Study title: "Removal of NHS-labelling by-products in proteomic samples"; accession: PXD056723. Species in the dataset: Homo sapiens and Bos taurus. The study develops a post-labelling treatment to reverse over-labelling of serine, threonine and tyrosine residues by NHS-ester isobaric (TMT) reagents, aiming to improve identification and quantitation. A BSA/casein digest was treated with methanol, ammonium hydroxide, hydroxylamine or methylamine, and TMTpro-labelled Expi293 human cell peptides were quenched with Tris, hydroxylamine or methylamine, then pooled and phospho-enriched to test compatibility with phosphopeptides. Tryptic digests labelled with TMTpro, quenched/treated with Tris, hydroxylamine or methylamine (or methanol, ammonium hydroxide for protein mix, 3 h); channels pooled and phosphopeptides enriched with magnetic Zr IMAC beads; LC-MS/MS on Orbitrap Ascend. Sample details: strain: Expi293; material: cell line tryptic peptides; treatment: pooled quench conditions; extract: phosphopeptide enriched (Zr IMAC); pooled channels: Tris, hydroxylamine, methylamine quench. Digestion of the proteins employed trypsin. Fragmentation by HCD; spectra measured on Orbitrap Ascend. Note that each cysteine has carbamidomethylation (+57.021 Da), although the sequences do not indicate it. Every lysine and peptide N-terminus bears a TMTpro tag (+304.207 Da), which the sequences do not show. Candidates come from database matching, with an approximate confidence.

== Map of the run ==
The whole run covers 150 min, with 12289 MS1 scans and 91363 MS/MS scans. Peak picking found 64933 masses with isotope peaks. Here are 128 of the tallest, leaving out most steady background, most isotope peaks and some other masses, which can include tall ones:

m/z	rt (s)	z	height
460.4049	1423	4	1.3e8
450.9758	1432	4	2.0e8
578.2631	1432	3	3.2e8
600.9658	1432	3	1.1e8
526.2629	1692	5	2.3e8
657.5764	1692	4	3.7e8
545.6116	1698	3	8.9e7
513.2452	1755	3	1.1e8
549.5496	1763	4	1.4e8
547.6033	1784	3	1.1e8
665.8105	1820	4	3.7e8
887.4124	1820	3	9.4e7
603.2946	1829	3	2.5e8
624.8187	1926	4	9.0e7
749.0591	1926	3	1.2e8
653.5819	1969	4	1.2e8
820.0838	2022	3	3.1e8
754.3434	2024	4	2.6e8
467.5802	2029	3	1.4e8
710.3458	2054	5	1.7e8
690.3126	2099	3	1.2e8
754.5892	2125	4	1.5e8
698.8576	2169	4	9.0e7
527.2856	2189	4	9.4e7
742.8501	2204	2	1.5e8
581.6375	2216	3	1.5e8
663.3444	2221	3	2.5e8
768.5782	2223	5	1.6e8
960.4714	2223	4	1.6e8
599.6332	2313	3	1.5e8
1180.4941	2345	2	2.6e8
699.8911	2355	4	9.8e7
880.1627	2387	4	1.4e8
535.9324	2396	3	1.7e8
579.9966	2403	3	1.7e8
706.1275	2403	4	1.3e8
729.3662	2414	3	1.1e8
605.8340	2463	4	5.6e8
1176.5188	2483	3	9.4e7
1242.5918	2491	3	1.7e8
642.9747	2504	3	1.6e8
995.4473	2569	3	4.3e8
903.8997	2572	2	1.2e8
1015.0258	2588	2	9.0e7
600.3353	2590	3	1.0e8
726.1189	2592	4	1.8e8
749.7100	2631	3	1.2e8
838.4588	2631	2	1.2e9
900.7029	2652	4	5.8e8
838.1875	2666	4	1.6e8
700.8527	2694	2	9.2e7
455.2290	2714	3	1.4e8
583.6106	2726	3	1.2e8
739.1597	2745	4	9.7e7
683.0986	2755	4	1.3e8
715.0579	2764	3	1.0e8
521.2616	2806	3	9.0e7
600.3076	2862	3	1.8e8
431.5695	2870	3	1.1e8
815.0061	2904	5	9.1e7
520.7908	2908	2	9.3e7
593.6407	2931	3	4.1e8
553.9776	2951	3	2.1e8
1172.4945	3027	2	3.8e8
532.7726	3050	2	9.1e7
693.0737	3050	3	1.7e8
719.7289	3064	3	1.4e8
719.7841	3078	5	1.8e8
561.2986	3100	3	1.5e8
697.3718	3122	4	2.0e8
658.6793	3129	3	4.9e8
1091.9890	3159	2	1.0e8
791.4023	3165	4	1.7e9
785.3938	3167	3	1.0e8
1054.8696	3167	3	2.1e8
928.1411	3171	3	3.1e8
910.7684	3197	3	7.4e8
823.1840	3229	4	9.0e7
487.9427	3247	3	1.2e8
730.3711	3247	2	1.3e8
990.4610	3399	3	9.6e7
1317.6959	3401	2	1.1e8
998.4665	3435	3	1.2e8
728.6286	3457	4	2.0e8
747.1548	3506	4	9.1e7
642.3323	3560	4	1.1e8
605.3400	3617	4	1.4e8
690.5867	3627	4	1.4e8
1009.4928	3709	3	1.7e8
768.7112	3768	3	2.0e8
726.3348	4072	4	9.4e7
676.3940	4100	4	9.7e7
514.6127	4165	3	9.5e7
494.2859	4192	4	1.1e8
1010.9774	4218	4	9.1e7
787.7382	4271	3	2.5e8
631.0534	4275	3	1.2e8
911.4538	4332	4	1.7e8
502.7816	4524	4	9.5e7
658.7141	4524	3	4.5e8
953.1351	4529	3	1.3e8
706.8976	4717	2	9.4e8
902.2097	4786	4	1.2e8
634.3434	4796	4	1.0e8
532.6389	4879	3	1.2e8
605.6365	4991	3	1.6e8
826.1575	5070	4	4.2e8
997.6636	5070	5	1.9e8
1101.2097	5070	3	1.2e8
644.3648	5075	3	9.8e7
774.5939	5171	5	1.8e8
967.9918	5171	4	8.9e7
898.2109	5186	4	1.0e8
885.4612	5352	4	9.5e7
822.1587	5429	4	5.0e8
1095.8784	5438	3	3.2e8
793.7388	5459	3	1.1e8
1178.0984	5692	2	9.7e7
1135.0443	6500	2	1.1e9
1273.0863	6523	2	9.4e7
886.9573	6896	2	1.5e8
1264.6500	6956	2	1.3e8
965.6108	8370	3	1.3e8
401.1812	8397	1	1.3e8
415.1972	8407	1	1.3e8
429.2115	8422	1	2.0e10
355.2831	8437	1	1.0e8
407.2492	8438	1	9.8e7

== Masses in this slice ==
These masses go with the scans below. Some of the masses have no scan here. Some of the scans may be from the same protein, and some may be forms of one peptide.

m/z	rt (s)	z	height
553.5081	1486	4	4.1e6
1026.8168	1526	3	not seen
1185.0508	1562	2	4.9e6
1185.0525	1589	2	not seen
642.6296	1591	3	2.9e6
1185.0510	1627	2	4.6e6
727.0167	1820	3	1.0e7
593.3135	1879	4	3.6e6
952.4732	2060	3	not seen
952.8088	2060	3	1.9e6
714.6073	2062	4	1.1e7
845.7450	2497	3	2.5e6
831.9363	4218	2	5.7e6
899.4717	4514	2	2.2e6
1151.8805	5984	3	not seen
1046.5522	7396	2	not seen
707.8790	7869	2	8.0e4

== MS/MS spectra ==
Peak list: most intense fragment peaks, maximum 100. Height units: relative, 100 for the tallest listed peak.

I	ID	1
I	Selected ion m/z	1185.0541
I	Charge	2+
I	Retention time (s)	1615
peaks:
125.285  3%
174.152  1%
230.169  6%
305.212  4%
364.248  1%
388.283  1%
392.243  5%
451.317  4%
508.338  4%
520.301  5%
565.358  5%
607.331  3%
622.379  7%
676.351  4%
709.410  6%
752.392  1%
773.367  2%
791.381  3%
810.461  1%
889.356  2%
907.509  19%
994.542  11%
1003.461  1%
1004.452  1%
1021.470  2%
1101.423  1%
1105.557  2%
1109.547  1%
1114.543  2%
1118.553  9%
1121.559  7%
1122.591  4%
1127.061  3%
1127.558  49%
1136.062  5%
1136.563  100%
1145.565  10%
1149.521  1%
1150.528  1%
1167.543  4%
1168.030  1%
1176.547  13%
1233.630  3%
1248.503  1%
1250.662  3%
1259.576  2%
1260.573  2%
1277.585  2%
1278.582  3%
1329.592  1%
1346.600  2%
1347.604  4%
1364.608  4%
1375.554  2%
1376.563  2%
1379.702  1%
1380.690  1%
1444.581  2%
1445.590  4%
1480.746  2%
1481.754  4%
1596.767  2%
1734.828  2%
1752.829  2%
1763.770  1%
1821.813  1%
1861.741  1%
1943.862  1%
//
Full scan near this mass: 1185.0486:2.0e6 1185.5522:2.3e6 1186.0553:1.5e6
Identified fragments: whole tag at 305.212; a1 at 364.248; b1 at 392.243; y1 at 451.317; y2 at 508.338; b2 at 520.301; y3 at 565.358; b3 at 607.331; y4 at 622.379; b4-H3PO4 at 676.351; y5 at 709.410; b5-H3PO4 at 791.381; y6 at 810.461; b5 at 889.356; y7 at 907.509; y8 at 994.542; b7-H3PO4 at 1021.470; y9 at 1122.591; prec-H3PO4++ at 1136.062; b8-H3PO4 at 1149.521; b8-H3PO4 isotope at 1150.528; prec-NH3++ at 1176.547; y10-NH3 at 1233.630; y10 at 1250.662; b9-H3PO4 at 1277.585; b9-H3PO4 isotope at 1278.582; b10-H3PO4 at 1364.608; b9 at 1375.554; b9 isotope at 1376.563; y11 at 1379.702; b10-H2O at 1444.581; y12 at 1480.746
Proposed peptides:
  SQSS(+79.97)DTEQQSPTSGGGK [strong]
Protein: Eukaryotic translation initiation factor 4B (EIF4B, P23588)

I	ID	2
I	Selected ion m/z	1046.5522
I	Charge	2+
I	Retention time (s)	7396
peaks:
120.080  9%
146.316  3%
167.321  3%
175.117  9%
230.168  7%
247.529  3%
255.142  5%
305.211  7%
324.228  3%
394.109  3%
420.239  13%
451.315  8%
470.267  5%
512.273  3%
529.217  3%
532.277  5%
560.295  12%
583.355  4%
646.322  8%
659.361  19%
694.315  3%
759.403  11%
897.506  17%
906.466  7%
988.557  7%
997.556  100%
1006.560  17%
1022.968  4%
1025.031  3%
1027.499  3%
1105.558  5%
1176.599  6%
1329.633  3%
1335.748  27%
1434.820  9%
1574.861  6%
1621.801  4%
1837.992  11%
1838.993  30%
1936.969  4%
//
Identified fragments: y1 at 175.117; y2-NH3 at 255.142; whole tag at 305.211; int(PLI) at 324.228; b1 at 420.239; y4 at 470.267; b3-H3PO4 at 560.295; y5 at 583.355; b4-H3PO4 at 659.361; y8 at 897.506; prec-H3PO4++ at 997.556; y12 at 1335.748; y13 at 1434.820; y15-H3PO4 at 1574.861
Proposed peptides:
  DAS(+79.97)VPLIDVTNLPTPR [strong]
Protein: Exocyst complex component 4 (EXOC4, Q96A65)

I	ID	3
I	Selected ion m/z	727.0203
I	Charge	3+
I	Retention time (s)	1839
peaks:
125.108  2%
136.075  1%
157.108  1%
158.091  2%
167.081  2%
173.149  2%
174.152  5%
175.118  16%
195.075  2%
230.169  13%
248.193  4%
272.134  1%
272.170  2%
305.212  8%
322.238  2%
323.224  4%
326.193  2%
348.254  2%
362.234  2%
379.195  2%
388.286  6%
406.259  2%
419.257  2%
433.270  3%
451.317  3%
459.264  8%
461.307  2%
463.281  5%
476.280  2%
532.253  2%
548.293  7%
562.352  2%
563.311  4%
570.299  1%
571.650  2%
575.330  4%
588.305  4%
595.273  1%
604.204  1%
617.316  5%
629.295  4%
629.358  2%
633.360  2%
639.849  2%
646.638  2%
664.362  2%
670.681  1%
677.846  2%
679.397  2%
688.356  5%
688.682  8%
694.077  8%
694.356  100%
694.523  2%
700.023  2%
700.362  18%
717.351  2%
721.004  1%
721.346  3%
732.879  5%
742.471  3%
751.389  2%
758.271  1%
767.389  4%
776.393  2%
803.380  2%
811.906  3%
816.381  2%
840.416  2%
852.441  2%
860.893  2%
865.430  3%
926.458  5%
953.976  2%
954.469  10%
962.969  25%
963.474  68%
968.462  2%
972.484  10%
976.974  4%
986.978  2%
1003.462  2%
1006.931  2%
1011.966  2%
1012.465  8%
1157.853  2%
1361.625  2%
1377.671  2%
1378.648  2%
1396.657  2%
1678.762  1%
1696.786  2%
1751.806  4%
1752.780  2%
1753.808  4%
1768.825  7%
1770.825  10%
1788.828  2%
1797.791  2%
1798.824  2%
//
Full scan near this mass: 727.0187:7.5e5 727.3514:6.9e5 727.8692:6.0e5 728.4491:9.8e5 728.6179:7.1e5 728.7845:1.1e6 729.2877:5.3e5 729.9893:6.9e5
Identified fragments: y1-H2O at 157.108; y1-NH3 at 158.091; y1 at 175.118; y2-NH3 at 272.134; whole tag at 305.212; b1 at 362.234; b2 at 433.270; y4 at 459.264; b3 at 548.293; y5-H2O at 570.299; y7++ at 575.330; y5 at 588.305; b4-H3PO4 at 617.316; y8++ at 639.849; prec-H3PO4+++ at 694.356; y6 at 717.351; prec-NH3+++ at 721.346; y10++ at 732.879; y11-H3PO4++ at 767.389; b6-H3PO4 at 803.380; b10-H3PO4++ at 811.906; y11++ at 816.381; b11-H3PO4++ at 840.416; b10++ at 860.893; b13-H3PO4++ at 953.976
Proposed peptides:
  GADS(+79.97)GEEKEEGINR [very strong]
Protein: Protein PBDC1 (PBDC1, Q9BVG4)

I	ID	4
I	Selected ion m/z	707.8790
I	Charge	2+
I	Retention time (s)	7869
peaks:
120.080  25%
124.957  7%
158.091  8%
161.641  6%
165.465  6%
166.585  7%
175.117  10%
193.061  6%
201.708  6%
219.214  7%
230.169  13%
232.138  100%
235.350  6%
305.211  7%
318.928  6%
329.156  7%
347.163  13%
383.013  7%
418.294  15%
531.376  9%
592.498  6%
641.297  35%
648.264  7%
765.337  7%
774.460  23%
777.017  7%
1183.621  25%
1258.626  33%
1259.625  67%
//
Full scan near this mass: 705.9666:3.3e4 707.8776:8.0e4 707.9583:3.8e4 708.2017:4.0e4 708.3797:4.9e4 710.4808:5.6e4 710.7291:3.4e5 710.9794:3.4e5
Identified fragments: F immonium at 120.080; y1-NH3 at 158.091; y1 at 175.117; y2 at 232.138; whole tag at 305.211; y3-H2O at 329.156; y3 at 347.163; b1 at 418.294; b2 at 531.376; y5 at 641.297; b4 at 774.460; b7 at 1183.621
Proposed peptides:
  LLQDFFDGR [very strong]
Protein: Heat shock 70 kDa protein 6 (HSPA6, F1MWU9, Bos taurus)

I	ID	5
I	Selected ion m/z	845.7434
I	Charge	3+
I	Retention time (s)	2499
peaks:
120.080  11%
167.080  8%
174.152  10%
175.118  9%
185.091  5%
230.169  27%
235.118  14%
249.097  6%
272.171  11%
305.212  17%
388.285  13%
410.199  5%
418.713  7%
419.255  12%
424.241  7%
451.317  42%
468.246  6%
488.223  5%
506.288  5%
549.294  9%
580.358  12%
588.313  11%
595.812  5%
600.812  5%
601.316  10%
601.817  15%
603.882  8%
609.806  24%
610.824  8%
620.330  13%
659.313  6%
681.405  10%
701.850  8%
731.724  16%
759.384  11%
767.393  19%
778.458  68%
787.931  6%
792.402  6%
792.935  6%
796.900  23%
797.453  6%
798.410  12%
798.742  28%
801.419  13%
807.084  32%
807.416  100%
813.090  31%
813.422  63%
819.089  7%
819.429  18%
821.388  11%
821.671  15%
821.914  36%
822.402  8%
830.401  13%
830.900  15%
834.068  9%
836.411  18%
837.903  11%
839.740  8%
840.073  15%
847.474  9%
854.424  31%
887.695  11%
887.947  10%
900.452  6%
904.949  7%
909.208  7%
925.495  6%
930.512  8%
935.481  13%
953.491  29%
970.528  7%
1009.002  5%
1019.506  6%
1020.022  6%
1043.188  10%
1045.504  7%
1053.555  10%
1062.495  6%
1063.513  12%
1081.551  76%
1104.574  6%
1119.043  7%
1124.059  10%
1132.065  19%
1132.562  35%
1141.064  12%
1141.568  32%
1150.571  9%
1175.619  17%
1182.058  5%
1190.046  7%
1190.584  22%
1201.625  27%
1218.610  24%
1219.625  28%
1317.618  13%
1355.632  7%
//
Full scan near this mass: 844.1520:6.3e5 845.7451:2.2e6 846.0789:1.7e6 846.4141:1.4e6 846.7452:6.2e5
Identified fragments: F immonium at 120.080; whole tag at 305.212; b1 at 419.255; y5-H3PO4++ at 424.241; y1 at 451.317; b2 at 506.288; y2 at 580.358; b8++ at 609.806; b3 at 620.330; y9++ at 659.313; y3 at 681.405; b10++ at 701.850; b4 at 767.393; y4 at 778.458; prec-H3PO4+++ at 813.090; prec-H3PO4+++ isotope at 813.422; b13-H3PO4++ at 830.401; b13-H3PO4++ isotope at 830.900; b5-H2O at 836.411; prec-H2O+++ at 839.740; prec-NH3+++ at 840.073; y5-H3PO4 at 847.474; b5 at 854.424; a6 at 925.495; b6-H2O at 935.481; b6 at 953.491; a7 at 1053.555; b7 at 1081.551; b8 at 1218.610; y9 at 1317.618
Proposed peptides:
  NSNFSVQHPSSTS(+79.97)PTEK [strong]
Protein: DNA excision repair protein ERCC-6 (ERCC6, Q03468)

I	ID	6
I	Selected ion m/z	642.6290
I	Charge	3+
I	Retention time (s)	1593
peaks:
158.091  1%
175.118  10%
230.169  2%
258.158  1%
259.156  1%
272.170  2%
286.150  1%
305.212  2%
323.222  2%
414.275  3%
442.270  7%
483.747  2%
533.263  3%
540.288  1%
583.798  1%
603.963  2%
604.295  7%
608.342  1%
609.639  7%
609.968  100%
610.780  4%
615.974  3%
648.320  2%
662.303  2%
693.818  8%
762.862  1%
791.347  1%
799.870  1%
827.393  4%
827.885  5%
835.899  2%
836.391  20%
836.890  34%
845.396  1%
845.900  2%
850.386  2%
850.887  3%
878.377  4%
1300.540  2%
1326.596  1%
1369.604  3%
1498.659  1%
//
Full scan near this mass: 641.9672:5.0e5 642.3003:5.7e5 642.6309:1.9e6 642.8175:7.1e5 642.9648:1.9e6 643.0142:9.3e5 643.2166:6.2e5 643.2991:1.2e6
Identified fragments: y1-NH3 at 158.091; y1 at 175.118; y2-H2O at 286.150; whole tag at 305.212; a1 at 414.275; b1 at 442.270; y4 at 533.263; b7-H3PO4++ at 583.798; b3-H3PO4 at 608.342; prec-H3PO4+++ at 609.968; y9++ at 610.780; b8-H3PO4++ at 648.320; y5 at 662.303; y11-H3PO4++ at 693.818; y6 at 791.347; b11-H3PO4++ at 827.393; y7 at 878.377
Proposed peptides:
  HPS(+79.97)WRSEETQER [very strong]
Protein: Eukaryotic translation initiation factor 4B (EIF4B, P23588)

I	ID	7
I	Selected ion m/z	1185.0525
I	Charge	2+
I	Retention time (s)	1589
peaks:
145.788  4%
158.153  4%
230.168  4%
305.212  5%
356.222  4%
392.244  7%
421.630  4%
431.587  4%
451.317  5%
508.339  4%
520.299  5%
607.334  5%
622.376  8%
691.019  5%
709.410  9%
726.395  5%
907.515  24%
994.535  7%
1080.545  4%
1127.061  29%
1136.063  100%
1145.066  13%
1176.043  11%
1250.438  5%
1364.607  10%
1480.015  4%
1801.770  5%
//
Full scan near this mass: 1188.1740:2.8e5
The same precursor as scan 1 and at about the same time. Recurring here: that scan's b2, b3, y1, y2, y4, y5, y7 and y8.
Identified fragments: whole tag at 305.212; b1 at 392.244; y1 at 451.317; y2 at 508.339; b2 at 520.299; b3 at 607.334; y4 at 622.376; y5 at 709.410; y7 at 907.515; y8 at 994.535; prec-H3PO4++ at 1136.063; prec-H2O++ at 1176.043; b10-H3PO4 at 1364.607
Proposed peptides:
  SQSS(+79.97)DTEQQSPTSGGGK [moderate]
  SQSSDT(+79.97)EQQSPTSGGGK [very weak]
  SQSSDTEQQS(+79.97)PTSGGGK [very weak]
The peaks do not settle the modification site.
Protein: Eukaryotic translation initiation factor 4B (EIF4B, P23588)

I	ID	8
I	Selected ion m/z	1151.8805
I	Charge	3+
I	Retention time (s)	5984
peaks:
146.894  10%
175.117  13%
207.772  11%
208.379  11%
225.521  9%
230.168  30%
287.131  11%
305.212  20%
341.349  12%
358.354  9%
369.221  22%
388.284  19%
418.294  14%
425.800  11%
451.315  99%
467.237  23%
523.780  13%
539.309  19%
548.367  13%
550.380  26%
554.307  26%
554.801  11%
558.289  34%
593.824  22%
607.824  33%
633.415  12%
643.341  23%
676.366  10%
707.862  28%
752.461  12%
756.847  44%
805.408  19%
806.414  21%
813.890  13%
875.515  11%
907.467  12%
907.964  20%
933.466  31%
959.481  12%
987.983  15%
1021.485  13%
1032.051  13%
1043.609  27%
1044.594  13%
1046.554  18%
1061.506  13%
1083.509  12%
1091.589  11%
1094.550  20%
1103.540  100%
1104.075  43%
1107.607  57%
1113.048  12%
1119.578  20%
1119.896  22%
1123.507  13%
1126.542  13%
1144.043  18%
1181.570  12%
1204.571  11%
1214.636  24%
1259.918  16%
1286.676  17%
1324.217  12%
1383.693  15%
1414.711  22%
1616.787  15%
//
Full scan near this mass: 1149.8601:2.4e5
Identified fragments: whole tag at 305.212; y1 at 451.315; b5++ at 467.237; b6++ at 523.780; b2 at 539.309; y2 at 550.380; b3 at 676.366; b4 at 805.408; b5 at 933.466; b6 at 1046.554; b18-H3PO4++ at 1181.570
Proposed peptides:
  AYHEQLT(+79.97)VAEITN(+0.98)ACFEPANQMVK [very weak]
  AYHEQLT(+79.97)VAEITNACFEPAN(+0.98)QMVK [very weak]
  AYHEQLT(+79.97)VAEITNACFEPANQ(+0.98)MVK [very weak]
  AYHEQLT(+79.97)VAEITNACFEPANQMVK via the M+1 peak [very weak]
Deamidation and a 13C precursor both add about 1 Da.
Protein: Tubulin alpha-1C chain (TUBA1C, Q9BQE3), if the peptide is right

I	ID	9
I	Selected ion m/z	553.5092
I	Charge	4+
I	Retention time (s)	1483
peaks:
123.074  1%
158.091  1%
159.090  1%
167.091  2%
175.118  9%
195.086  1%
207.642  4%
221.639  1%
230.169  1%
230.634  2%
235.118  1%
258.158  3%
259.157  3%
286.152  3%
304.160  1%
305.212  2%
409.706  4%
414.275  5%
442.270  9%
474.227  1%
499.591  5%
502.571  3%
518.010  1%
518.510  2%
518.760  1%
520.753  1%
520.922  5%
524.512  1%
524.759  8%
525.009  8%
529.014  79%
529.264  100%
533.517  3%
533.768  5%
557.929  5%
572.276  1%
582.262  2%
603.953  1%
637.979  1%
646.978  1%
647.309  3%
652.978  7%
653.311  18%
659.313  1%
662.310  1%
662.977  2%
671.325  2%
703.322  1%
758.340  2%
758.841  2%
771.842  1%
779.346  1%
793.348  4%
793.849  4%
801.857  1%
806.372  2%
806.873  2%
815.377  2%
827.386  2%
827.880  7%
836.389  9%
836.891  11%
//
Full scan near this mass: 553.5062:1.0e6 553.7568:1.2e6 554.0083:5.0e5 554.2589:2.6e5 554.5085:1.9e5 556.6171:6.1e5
Identified fragments: y1-NH3 at 158.091; W immonium at 159.090; y1 at 175.118; b1++ at 221.639; y3++ at 230.634; y2-H2O at 286.152; y2 at 304.160; whole tag at 305.212; y6++ at 409.706; a1 at 414.275; b1 at 442.270; y7++ at 474.227; y11+++ at 502.571; prec-H3PO4++++ at 529.014; prec-H3PO4++++ isotope at 529.264; y4-NH3 at 572.276; y9++ at 582.262; y13-H3PO4++ at 836.389; y13-H3PO4++ isotope at 836.891
Proposed peptides:
  HPS(+79.97)WRSEETQERER [strong]
  HPSWRS(+79.97)EETQERER [very weak]
The peaks do not settle the modification site.
Protein: Eukaryotic translation initiation factor 4B (EIF4B, P23588)

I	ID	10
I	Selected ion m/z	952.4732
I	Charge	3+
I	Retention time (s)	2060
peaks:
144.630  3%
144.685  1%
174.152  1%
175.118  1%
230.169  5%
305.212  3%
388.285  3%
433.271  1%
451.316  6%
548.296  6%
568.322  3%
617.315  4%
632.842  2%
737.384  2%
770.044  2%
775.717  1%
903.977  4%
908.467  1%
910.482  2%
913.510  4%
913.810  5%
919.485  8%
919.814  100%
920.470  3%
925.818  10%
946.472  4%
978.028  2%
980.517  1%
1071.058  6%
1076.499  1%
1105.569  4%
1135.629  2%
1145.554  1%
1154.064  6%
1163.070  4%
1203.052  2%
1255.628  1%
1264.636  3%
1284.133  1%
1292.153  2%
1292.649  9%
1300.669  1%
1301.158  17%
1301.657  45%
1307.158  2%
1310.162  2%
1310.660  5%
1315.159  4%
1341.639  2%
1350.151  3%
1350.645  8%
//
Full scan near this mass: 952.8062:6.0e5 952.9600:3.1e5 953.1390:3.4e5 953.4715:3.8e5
Relative to scan 3, the neutral mass is about 676.36 Da heavier. The peaks in common include scan 3's b2 and b3. Shifted by that mass, divided by the ion's charge: scan 3's y4 to 1135.629 (y7 here), y7++ to 913.510 (y10++ here), y8++ to 978.028 (y11++ here), y10++ to 1071.058 (y13++ here).
Identified fragments: whole tag at 305.212; b2 at 433.271; y1 at 451.316; b3 at 548.296; y7++ at 568.322; b4-H3PO4 at 617.315; y8++ at 632.842; y14+++ at 770.044; y10++ at 913.510; prec-H3PO4+++ at 919.814; prec-H2O+++ at 946.472; y11++ at 978.028; y13++ at 1071.058; y14-H3PO4++ at 1105.569; y7 at 1135.629; b15++ at 1145.554; b16-H3PO4++ at 1154.064; y15-H3PO4++ at 1163.070; b16++ at 1203.052
Proposed peptides:
  GADS(+79.97)GEEKEEGINREDK [very strong]
Protein: Protein PBDC1 (PBDC1, Q9BVG4)

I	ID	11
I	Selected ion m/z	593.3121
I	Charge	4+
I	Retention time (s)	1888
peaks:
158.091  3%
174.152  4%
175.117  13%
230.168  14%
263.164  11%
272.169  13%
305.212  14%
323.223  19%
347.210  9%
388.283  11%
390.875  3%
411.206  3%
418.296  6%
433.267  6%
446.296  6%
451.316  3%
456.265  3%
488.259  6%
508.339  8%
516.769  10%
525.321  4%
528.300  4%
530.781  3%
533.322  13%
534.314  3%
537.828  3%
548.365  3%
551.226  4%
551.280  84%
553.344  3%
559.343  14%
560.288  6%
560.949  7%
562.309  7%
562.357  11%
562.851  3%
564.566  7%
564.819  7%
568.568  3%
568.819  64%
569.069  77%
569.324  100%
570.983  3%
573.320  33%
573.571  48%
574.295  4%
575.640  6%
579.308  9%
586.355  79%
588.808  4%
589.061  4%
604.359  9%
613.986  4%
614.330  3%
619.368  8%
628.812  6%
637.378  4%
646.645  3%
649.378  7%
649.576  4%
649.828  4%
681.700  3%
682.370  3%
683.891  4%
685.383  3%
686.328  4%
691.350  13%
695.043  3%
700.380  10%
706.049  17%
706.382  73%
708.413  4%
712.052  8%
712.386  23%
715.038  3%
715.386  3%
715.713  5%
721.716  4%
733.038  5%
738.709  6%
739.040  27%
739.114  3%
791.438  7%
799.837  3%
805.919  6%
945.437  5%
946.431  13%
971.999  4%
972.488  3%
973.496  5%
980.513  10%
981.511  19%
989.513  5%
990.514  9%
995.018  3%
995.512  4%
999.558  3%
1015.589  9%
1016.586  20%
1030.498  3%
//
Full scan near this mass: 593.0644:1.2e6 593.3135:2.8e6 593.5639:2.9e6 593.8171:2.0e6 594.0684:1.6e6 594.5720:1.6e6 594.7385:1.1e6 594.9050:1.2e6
Identified fragments: whole tag at 305.212; b1 at 433.267; y1 at 451.316; b5++ at 488.259; y2 at 508.339; b6++ at 516.769; a2 at 534.314; y7++ at 537.828; b7-H3PO4++ at 551.280; b2 at 562.309; prec-H3PO4++++ at 568.819; prec-H3PO4++++ isotope at 569.069; prec-H3PO4++++ 2nd isotope at 569.324; y8++ at 586.355; prec-H2O++++ at 588.808; prec-H2O++++ isotope at 589.061; y3-H2O at 619.368; y3 at 637.378; y10-H3PO4++ at 649.378; b3 at 691.350; y4 at 708.413
Proposed peptides:
  QEEQRGS(+79.97)PPLRAEGK [very strong]
Protein: Ganglioside-induced differentiation-associated protein 1 (GDAP1, Q8TB36)

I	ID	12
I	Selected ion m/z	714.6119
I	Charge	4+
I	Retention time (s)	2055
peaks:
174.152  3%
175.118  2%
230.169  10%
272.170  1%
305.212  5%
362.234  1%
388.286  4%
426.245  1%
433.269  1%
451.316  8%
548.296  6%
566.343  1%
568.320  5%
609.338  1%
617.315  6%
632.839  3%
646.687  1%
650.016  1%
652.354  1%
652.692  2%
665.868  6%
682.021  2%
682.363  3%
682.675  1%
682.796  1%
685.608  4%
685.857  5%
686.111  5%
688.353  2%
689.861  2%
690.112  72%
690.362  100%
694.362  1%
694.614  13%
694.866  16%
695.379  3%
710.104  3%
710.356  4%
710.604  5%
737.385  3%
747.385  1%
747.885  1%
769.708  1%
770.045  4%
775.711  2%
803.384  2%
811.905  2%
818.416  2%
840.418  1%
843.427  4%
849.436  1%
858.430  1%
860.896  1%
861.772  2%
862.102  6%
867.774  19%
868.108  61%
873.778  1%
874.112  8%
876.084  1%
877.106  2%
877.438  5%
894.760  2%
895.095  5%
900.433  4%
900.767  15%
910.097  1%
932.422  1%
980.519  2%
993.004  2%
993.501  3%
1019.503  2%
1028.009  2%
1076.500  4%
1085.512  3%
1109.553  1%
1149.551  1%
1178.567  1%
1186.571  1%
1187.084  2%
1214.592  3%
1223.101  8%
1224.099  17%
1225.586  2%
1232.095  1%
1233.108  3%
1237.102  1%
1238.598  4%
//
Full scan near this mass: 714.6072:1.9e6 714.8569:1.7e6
Same neutral mass as scan 10, in a different charge state and at about the same time. Recurring here: that scan's b2, b3, y1, y7++, y8++ and y14+++.
Identified fragments: whole tag at 305.212; b1 at 362.234; y4++ at 426.245; b2 at 433.269; y1 at 451.316; b3 at 548.296; y2 at 566.343; y7++ at 568.320; y10+++ at 609.338; b4-H3PO4 at 617.315; y8++ at 632.839; y11+++ at 652.354; y11+++ isotope at 652.692; y9-H2O++ at 688.353; prec-H3PO4++++ at 690.112; prec-H3PO4++++ isotope at 690.362; y3 at 695.379; prec-H2O++++ at 710.104; prec-NH3++++ at 710.356; prec-NH3++++ isotope at 710.604; b9-H3PO4++ at 747.385; b9-H3PO4++ isotope at 747.885; y14+++ at 770.045; b6-H3PO4 at 803.384; b10-H3PO4++ at 811.905; b11-H3PO4++ at 840.418; b10++ at 860.896; b7-H3PO4 at 932.422; y16-H2O++ at 1238.598
Proposed peptides:
  GADS(+79.97)GEEKEEGINREDK [very strong]
Protein: Protein PBDC1 (PBDC1, Q9BVG4)

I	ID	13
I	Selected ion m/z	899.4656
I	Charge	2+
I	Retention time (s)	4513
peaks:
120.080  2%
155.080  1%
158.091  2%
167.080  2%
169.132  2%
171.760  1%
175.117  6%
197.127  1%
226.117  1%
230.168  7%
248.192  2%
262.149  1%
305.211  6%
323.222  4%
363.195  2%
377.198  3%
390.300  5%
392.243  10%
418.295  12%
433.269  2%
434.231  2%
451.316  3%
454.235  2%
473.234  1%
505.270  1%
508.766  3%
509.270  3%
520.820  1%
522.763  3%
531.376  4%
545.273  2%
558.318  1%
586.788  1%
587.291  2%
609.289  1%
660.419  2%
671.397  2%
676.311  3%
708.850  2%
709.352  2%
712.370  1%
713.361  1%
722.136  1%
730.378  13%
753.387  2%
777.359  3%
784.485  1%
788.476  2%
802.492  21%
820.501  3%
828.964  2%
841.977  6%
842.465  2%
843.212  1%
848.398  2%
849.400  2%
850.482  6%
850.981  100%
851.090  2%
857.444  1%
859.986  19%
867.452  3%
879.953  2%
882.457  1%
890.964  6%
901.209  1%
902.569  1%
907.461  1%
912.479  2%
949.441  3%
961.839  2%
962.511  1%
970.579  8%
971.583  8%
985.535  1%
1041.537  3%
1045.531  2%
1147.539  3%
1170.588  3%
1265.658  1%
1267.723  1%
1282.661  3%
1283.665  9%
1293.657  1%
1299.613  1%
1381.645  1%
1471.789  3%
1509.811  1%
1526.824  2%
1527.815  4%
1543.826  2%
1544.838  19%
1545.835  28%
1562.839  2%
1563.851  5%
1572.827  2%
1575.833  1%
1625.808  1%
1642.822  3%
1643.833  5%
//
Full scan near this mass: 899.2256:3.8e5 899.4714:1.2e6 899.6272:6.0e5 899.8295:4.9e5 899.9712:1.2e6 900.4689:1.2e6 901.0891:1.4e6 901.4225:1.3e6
Identified fragments: y1-NH3 at 158.091; y1 at 175.117; y2 at 262.149; whole tag at 305.211; y3 at 363.195; a1 at 390.300; b1 at 418.295; y4 at 434.231; y5 at 505.270; b2 at 531.376; b3 at 660.419; y7-H2O at 712.370; y7 at 730.378; b4 at 788.476; prec-H3PO4++ at 850.482; y9-H3PO4 at 912.479; b6-H3PO4 at 970.579; b6-H3PO4 isotope at 971.583; y12-H3PO4 at 1282.661; b8 at 1293.657
Proposed peptides:
  IIEQLS(+79.97)PQAATSR [very strong]
Protein: DNA excision repair protein ERCC-6 (ERCC6, Q03468)

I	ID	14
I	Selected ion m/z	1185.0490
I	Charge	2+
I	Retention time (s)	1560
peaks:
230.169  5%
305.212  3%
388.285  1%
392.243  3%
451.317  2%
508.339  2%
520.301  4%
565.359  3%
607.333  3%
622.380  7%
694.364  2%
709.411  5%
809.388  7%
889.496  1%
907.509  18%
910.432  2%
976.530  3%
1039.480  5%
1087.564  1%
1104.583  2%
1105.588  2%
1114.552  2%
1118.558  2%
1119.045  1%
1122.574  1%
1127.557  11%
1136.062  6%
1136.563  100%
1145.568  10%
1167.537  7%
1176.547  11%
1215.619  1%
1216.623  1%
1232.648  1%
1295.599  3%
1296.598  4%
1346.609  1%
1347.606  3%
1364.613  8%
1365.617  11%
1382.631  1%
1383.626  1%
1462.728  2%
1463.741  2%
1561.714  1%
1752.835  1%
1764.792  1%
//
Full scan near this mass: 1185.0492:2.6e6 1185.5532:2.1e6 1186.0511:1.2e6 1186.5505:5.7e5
Same precursor as scan 1. A modification may sit on another residue here, which would move the fragments between the two sites. Recurring here: that scan's b2, b3, y1, y2, y3, y4, y5 and y7.
Identified fragments: whole tag at 305.212; b1 at 392.243; y1 at 451.317; y2 at 508.339; b2 at 520.301; y3 at 565.359; b3 at 607.333; y4 at 622.380; b4 at 694.364; y5 at 709.411; b5 at 809.388; y7-H2O at 889.496; y7 at 907.509; b6 at 910.432; y8-H3PO4 at 976.530; b7 at 1039.480; y9-H3PO4 at 1104.583; y9-H3PO4 isotope at 1105.588; prec-H3PO4++ at 1136.062; b8 at 1167.537; prec-NH3++ at 1176.547; y10-H3PO4 at 1232.648; b9 at 1295.599; b9 isotope at 1296.598; b10-H3PO4 at 1364.613; b10-H3PO4 isotope at 1365.617; y12-H3PO4 at 1462.728; y12-H3PO4 isotope at 1463.741
Proposed peptides:
  SQSSDTEQQS(+79.97)PTSGGGK [very strong]
Protein: Eukaryotic translation initiation factor 4B (EIF4B, P23588)

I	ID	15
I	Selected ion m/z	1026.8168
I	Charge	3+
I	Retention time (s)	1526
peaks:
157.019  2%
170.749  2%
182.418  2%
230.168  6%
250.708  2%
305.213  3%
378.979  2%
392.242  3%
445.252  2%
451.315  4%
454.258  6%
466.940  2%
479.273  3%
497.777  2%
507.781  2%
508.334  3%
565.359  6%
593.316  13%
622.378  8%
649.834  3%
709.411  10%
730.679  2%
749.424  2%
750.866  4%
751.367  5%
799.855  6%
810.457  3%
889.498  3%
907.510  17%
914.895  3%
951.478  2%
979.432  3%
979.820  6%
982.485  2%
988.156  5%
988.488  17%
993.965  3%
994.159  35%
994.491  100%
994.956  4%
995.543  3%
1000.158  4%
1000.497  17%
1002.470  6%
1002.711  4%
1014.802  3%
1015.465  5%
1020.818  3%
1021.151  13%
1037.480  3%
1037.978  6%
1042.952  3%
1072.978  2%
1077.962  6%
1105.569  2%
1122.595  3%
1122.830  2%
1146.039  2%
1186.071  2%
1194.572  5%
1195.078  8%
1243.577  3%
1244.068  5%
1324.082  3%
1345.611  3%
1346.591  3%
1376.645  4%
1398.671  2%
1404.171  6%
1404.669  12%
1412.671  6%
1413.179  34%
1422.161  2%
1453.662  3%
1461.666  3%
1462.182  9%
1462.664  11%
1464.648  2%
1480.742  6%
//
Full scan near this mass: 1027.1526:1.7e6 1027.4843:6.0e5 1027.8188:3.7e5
Against scan 1, the neutral mass is about 709.33 Da heavier. Recurring here: that scan's y2, y3, y4, y5, y6, y7, y9 and y12.
Identified fragments: whole tag at 305.213; b1 at 392.242; y7-H2O++ at 445.252; y1 at 451.315; y7++ at 454.258; b2 at 479.273; y8++ at 497.777; b7++ at 507.781; y2 at 508.334; y3 at 565.359; b3 at 593.316; y4 at 622.378; b10-H3PO4++ at 649.834; y5 at 709.411; b12-H3PO4++ at 750.866; b12-H3PO4++ isotope at 751.367; b12++ at 799.855; y6 at 810.457; y7-H2O at 889.498; y7 at 907.510; b14++ at 914.895; b16-H3PO4++ at 993.965; prec-H3PO4+++ at 994.159; prec-H3PO4+++ isotope at 994.491; prec-H2O+++ at 1020.818; b17-H3PO4++ at 1037.480; b17-H3PO4++ isotope at 1037.978; b16++ at 1042.952; b17-NH3++ at 1077.962; y9-NH3 at 1105.569; y9 at 1122.595; y21-H3PO4++ at 1194.572; y21-H3PO4++ isotope at 1195.078; y21++ at 1243.577; y21++ isotope at 1244.068; y12 at 1480.742
Proposed peptides:
  SSNPPARSQS(+79.97)SDTEQQSPTSGGGK [weak]
  SSNPPARS(+79.97)QSSDTEQQSPTSGGGK [very weak]
  SSNPPARSQSS(+79.97)DTEQQSPTSGGGK [very weak]
The peaks do not settle the modification site.
Protein: Eukaryotic translation initiation factor 4B (EIF4B, P23588)

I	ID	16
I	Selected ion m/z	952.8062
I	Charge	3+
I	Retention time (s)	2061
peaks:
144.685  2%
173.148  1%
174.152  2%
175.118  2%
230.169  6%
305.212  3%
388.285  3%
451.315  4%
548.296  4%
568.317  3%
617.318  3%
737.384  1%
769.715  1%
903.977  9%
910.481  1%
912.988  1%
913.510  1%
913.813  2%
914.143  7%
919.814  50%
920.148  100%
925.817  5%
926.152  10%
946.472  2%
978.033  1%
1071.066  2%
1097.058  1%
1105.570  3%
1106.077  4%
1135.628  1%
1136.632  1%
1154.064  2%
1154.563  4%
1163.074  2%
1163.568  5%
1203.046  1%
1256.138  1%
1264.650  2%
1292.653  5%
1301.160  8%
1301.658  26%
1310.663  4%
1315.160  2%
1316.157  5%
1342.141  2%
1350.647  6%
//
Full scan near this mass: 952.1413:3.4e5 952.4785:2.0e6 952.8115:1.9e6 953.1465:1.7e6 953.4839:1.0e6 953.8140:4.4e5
Identified fragments: whole tag at 305.212; y1 at 451.315; b3 at 548.296; y7++ at 568.317; b4-H3PO4 at 617.318; y10++ at 913.510; prec-H3PO4+++ at 919.814; prec-H3PO4+++ isotope at 920.148; prec-H2O+++ at 946.472; y11++ at 978.033; y13++ at 1071.066; y14-H3PO4++ at 1105.570; y14-H3PO4++ isotope at 1106.077; y7 at 1135.628; y7 isotope at 1136.632; b16-H3PO4++ at 1154.064; y14++ at 1154.563; y15-H3PO4++ at 1163.074; y15-H3PO4++ isotope at 1163.568; b16++ at 1203.046
Proposed peptides:
  GADS(+79.97)GEEKEEGINREDK via the M+1 peak [strong]
Protein: Protein PBDC1 (PBDC1, Q9BVG4)

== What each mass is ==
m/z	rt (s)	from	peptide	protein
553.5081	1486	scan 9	HPS(+79.97)WRSEETQERER (site uncertain)	EIF4B
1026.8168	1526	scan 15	SSNPPARSQS(+79.97)SDTEQQSPTSGGGK (site uncertain)	EIF4B
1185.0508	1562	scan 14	SQSSDTEQQS(+79.97)PTSGGGK	EIF4B
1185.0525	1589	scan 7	SQSS(+79.97)DTEQQSPTSGGGK (site uncertain)	EIF4B
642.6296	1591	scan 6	HPS(+79.97)WRSEETQER	EIF4B
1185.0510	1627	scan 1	SQSS(+79.97)DTEQQSPTSGGGK	EIF4B
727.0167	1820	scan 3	GADS(+79.97)GEEKEEGINR	PBDC1
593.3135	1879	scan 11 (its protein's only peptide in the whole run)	QEEQRGS(+79.97)PPLRAEGK	GDAP1 (rests on one peptide)
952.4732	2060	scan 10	GADS(+79.97)GEEKEEGINREDK	PBDC1
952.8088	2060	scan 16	GADS(+79.97)GEEKEEGINREDK via the M+1 peak	PBDC1
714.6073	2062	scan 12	GADS(+79.97)GEEKEEGINREDK	PBDC1
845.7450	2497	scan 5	NSNFSVQHPSSTS(+79.97)PTEK	ERCC6
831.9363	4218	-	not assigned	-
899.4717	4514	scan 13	IIEQLS(+79.97)PQAATSR	ERCC6
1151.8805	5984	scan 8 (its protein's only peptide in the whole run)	AYHEQLT(+79.97)VAEITN(+0.98)ACFEPANQMVK (only a guess)	TUBA1C, if the peptide is right (rests on one peptide)
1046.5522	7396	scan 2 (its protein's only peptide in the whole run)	DAS(+79.97)VPLIDVTNLPTPR	EXOC4 (rests on one peptide)
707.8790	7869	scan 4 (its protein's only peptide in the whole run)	LLQDFFDGR	HSPA6 (rests on one peptide)

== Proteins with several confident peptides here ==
- Scans 1, 6, 7, 9, 14 and 15: 4 peptides of Eukaryotic translation initiation factor 4B (EIF4B, P23588). These scans cover residues 404-417 and 488-511 of its 611 residues.
- Scans 3, 10, 12 and 16: 2 peptides of Protein PBDC1 (PBDC1, Q9BVG4). These scans cover residues 194-210 of its 233 residues.
- Scans 5 and 13: 2 peptides of DNA excision repair protein ERCC-6 (ERCC6, Q03468). These scans cover residues 153-165 and 1336-1352 of its 1493 residues.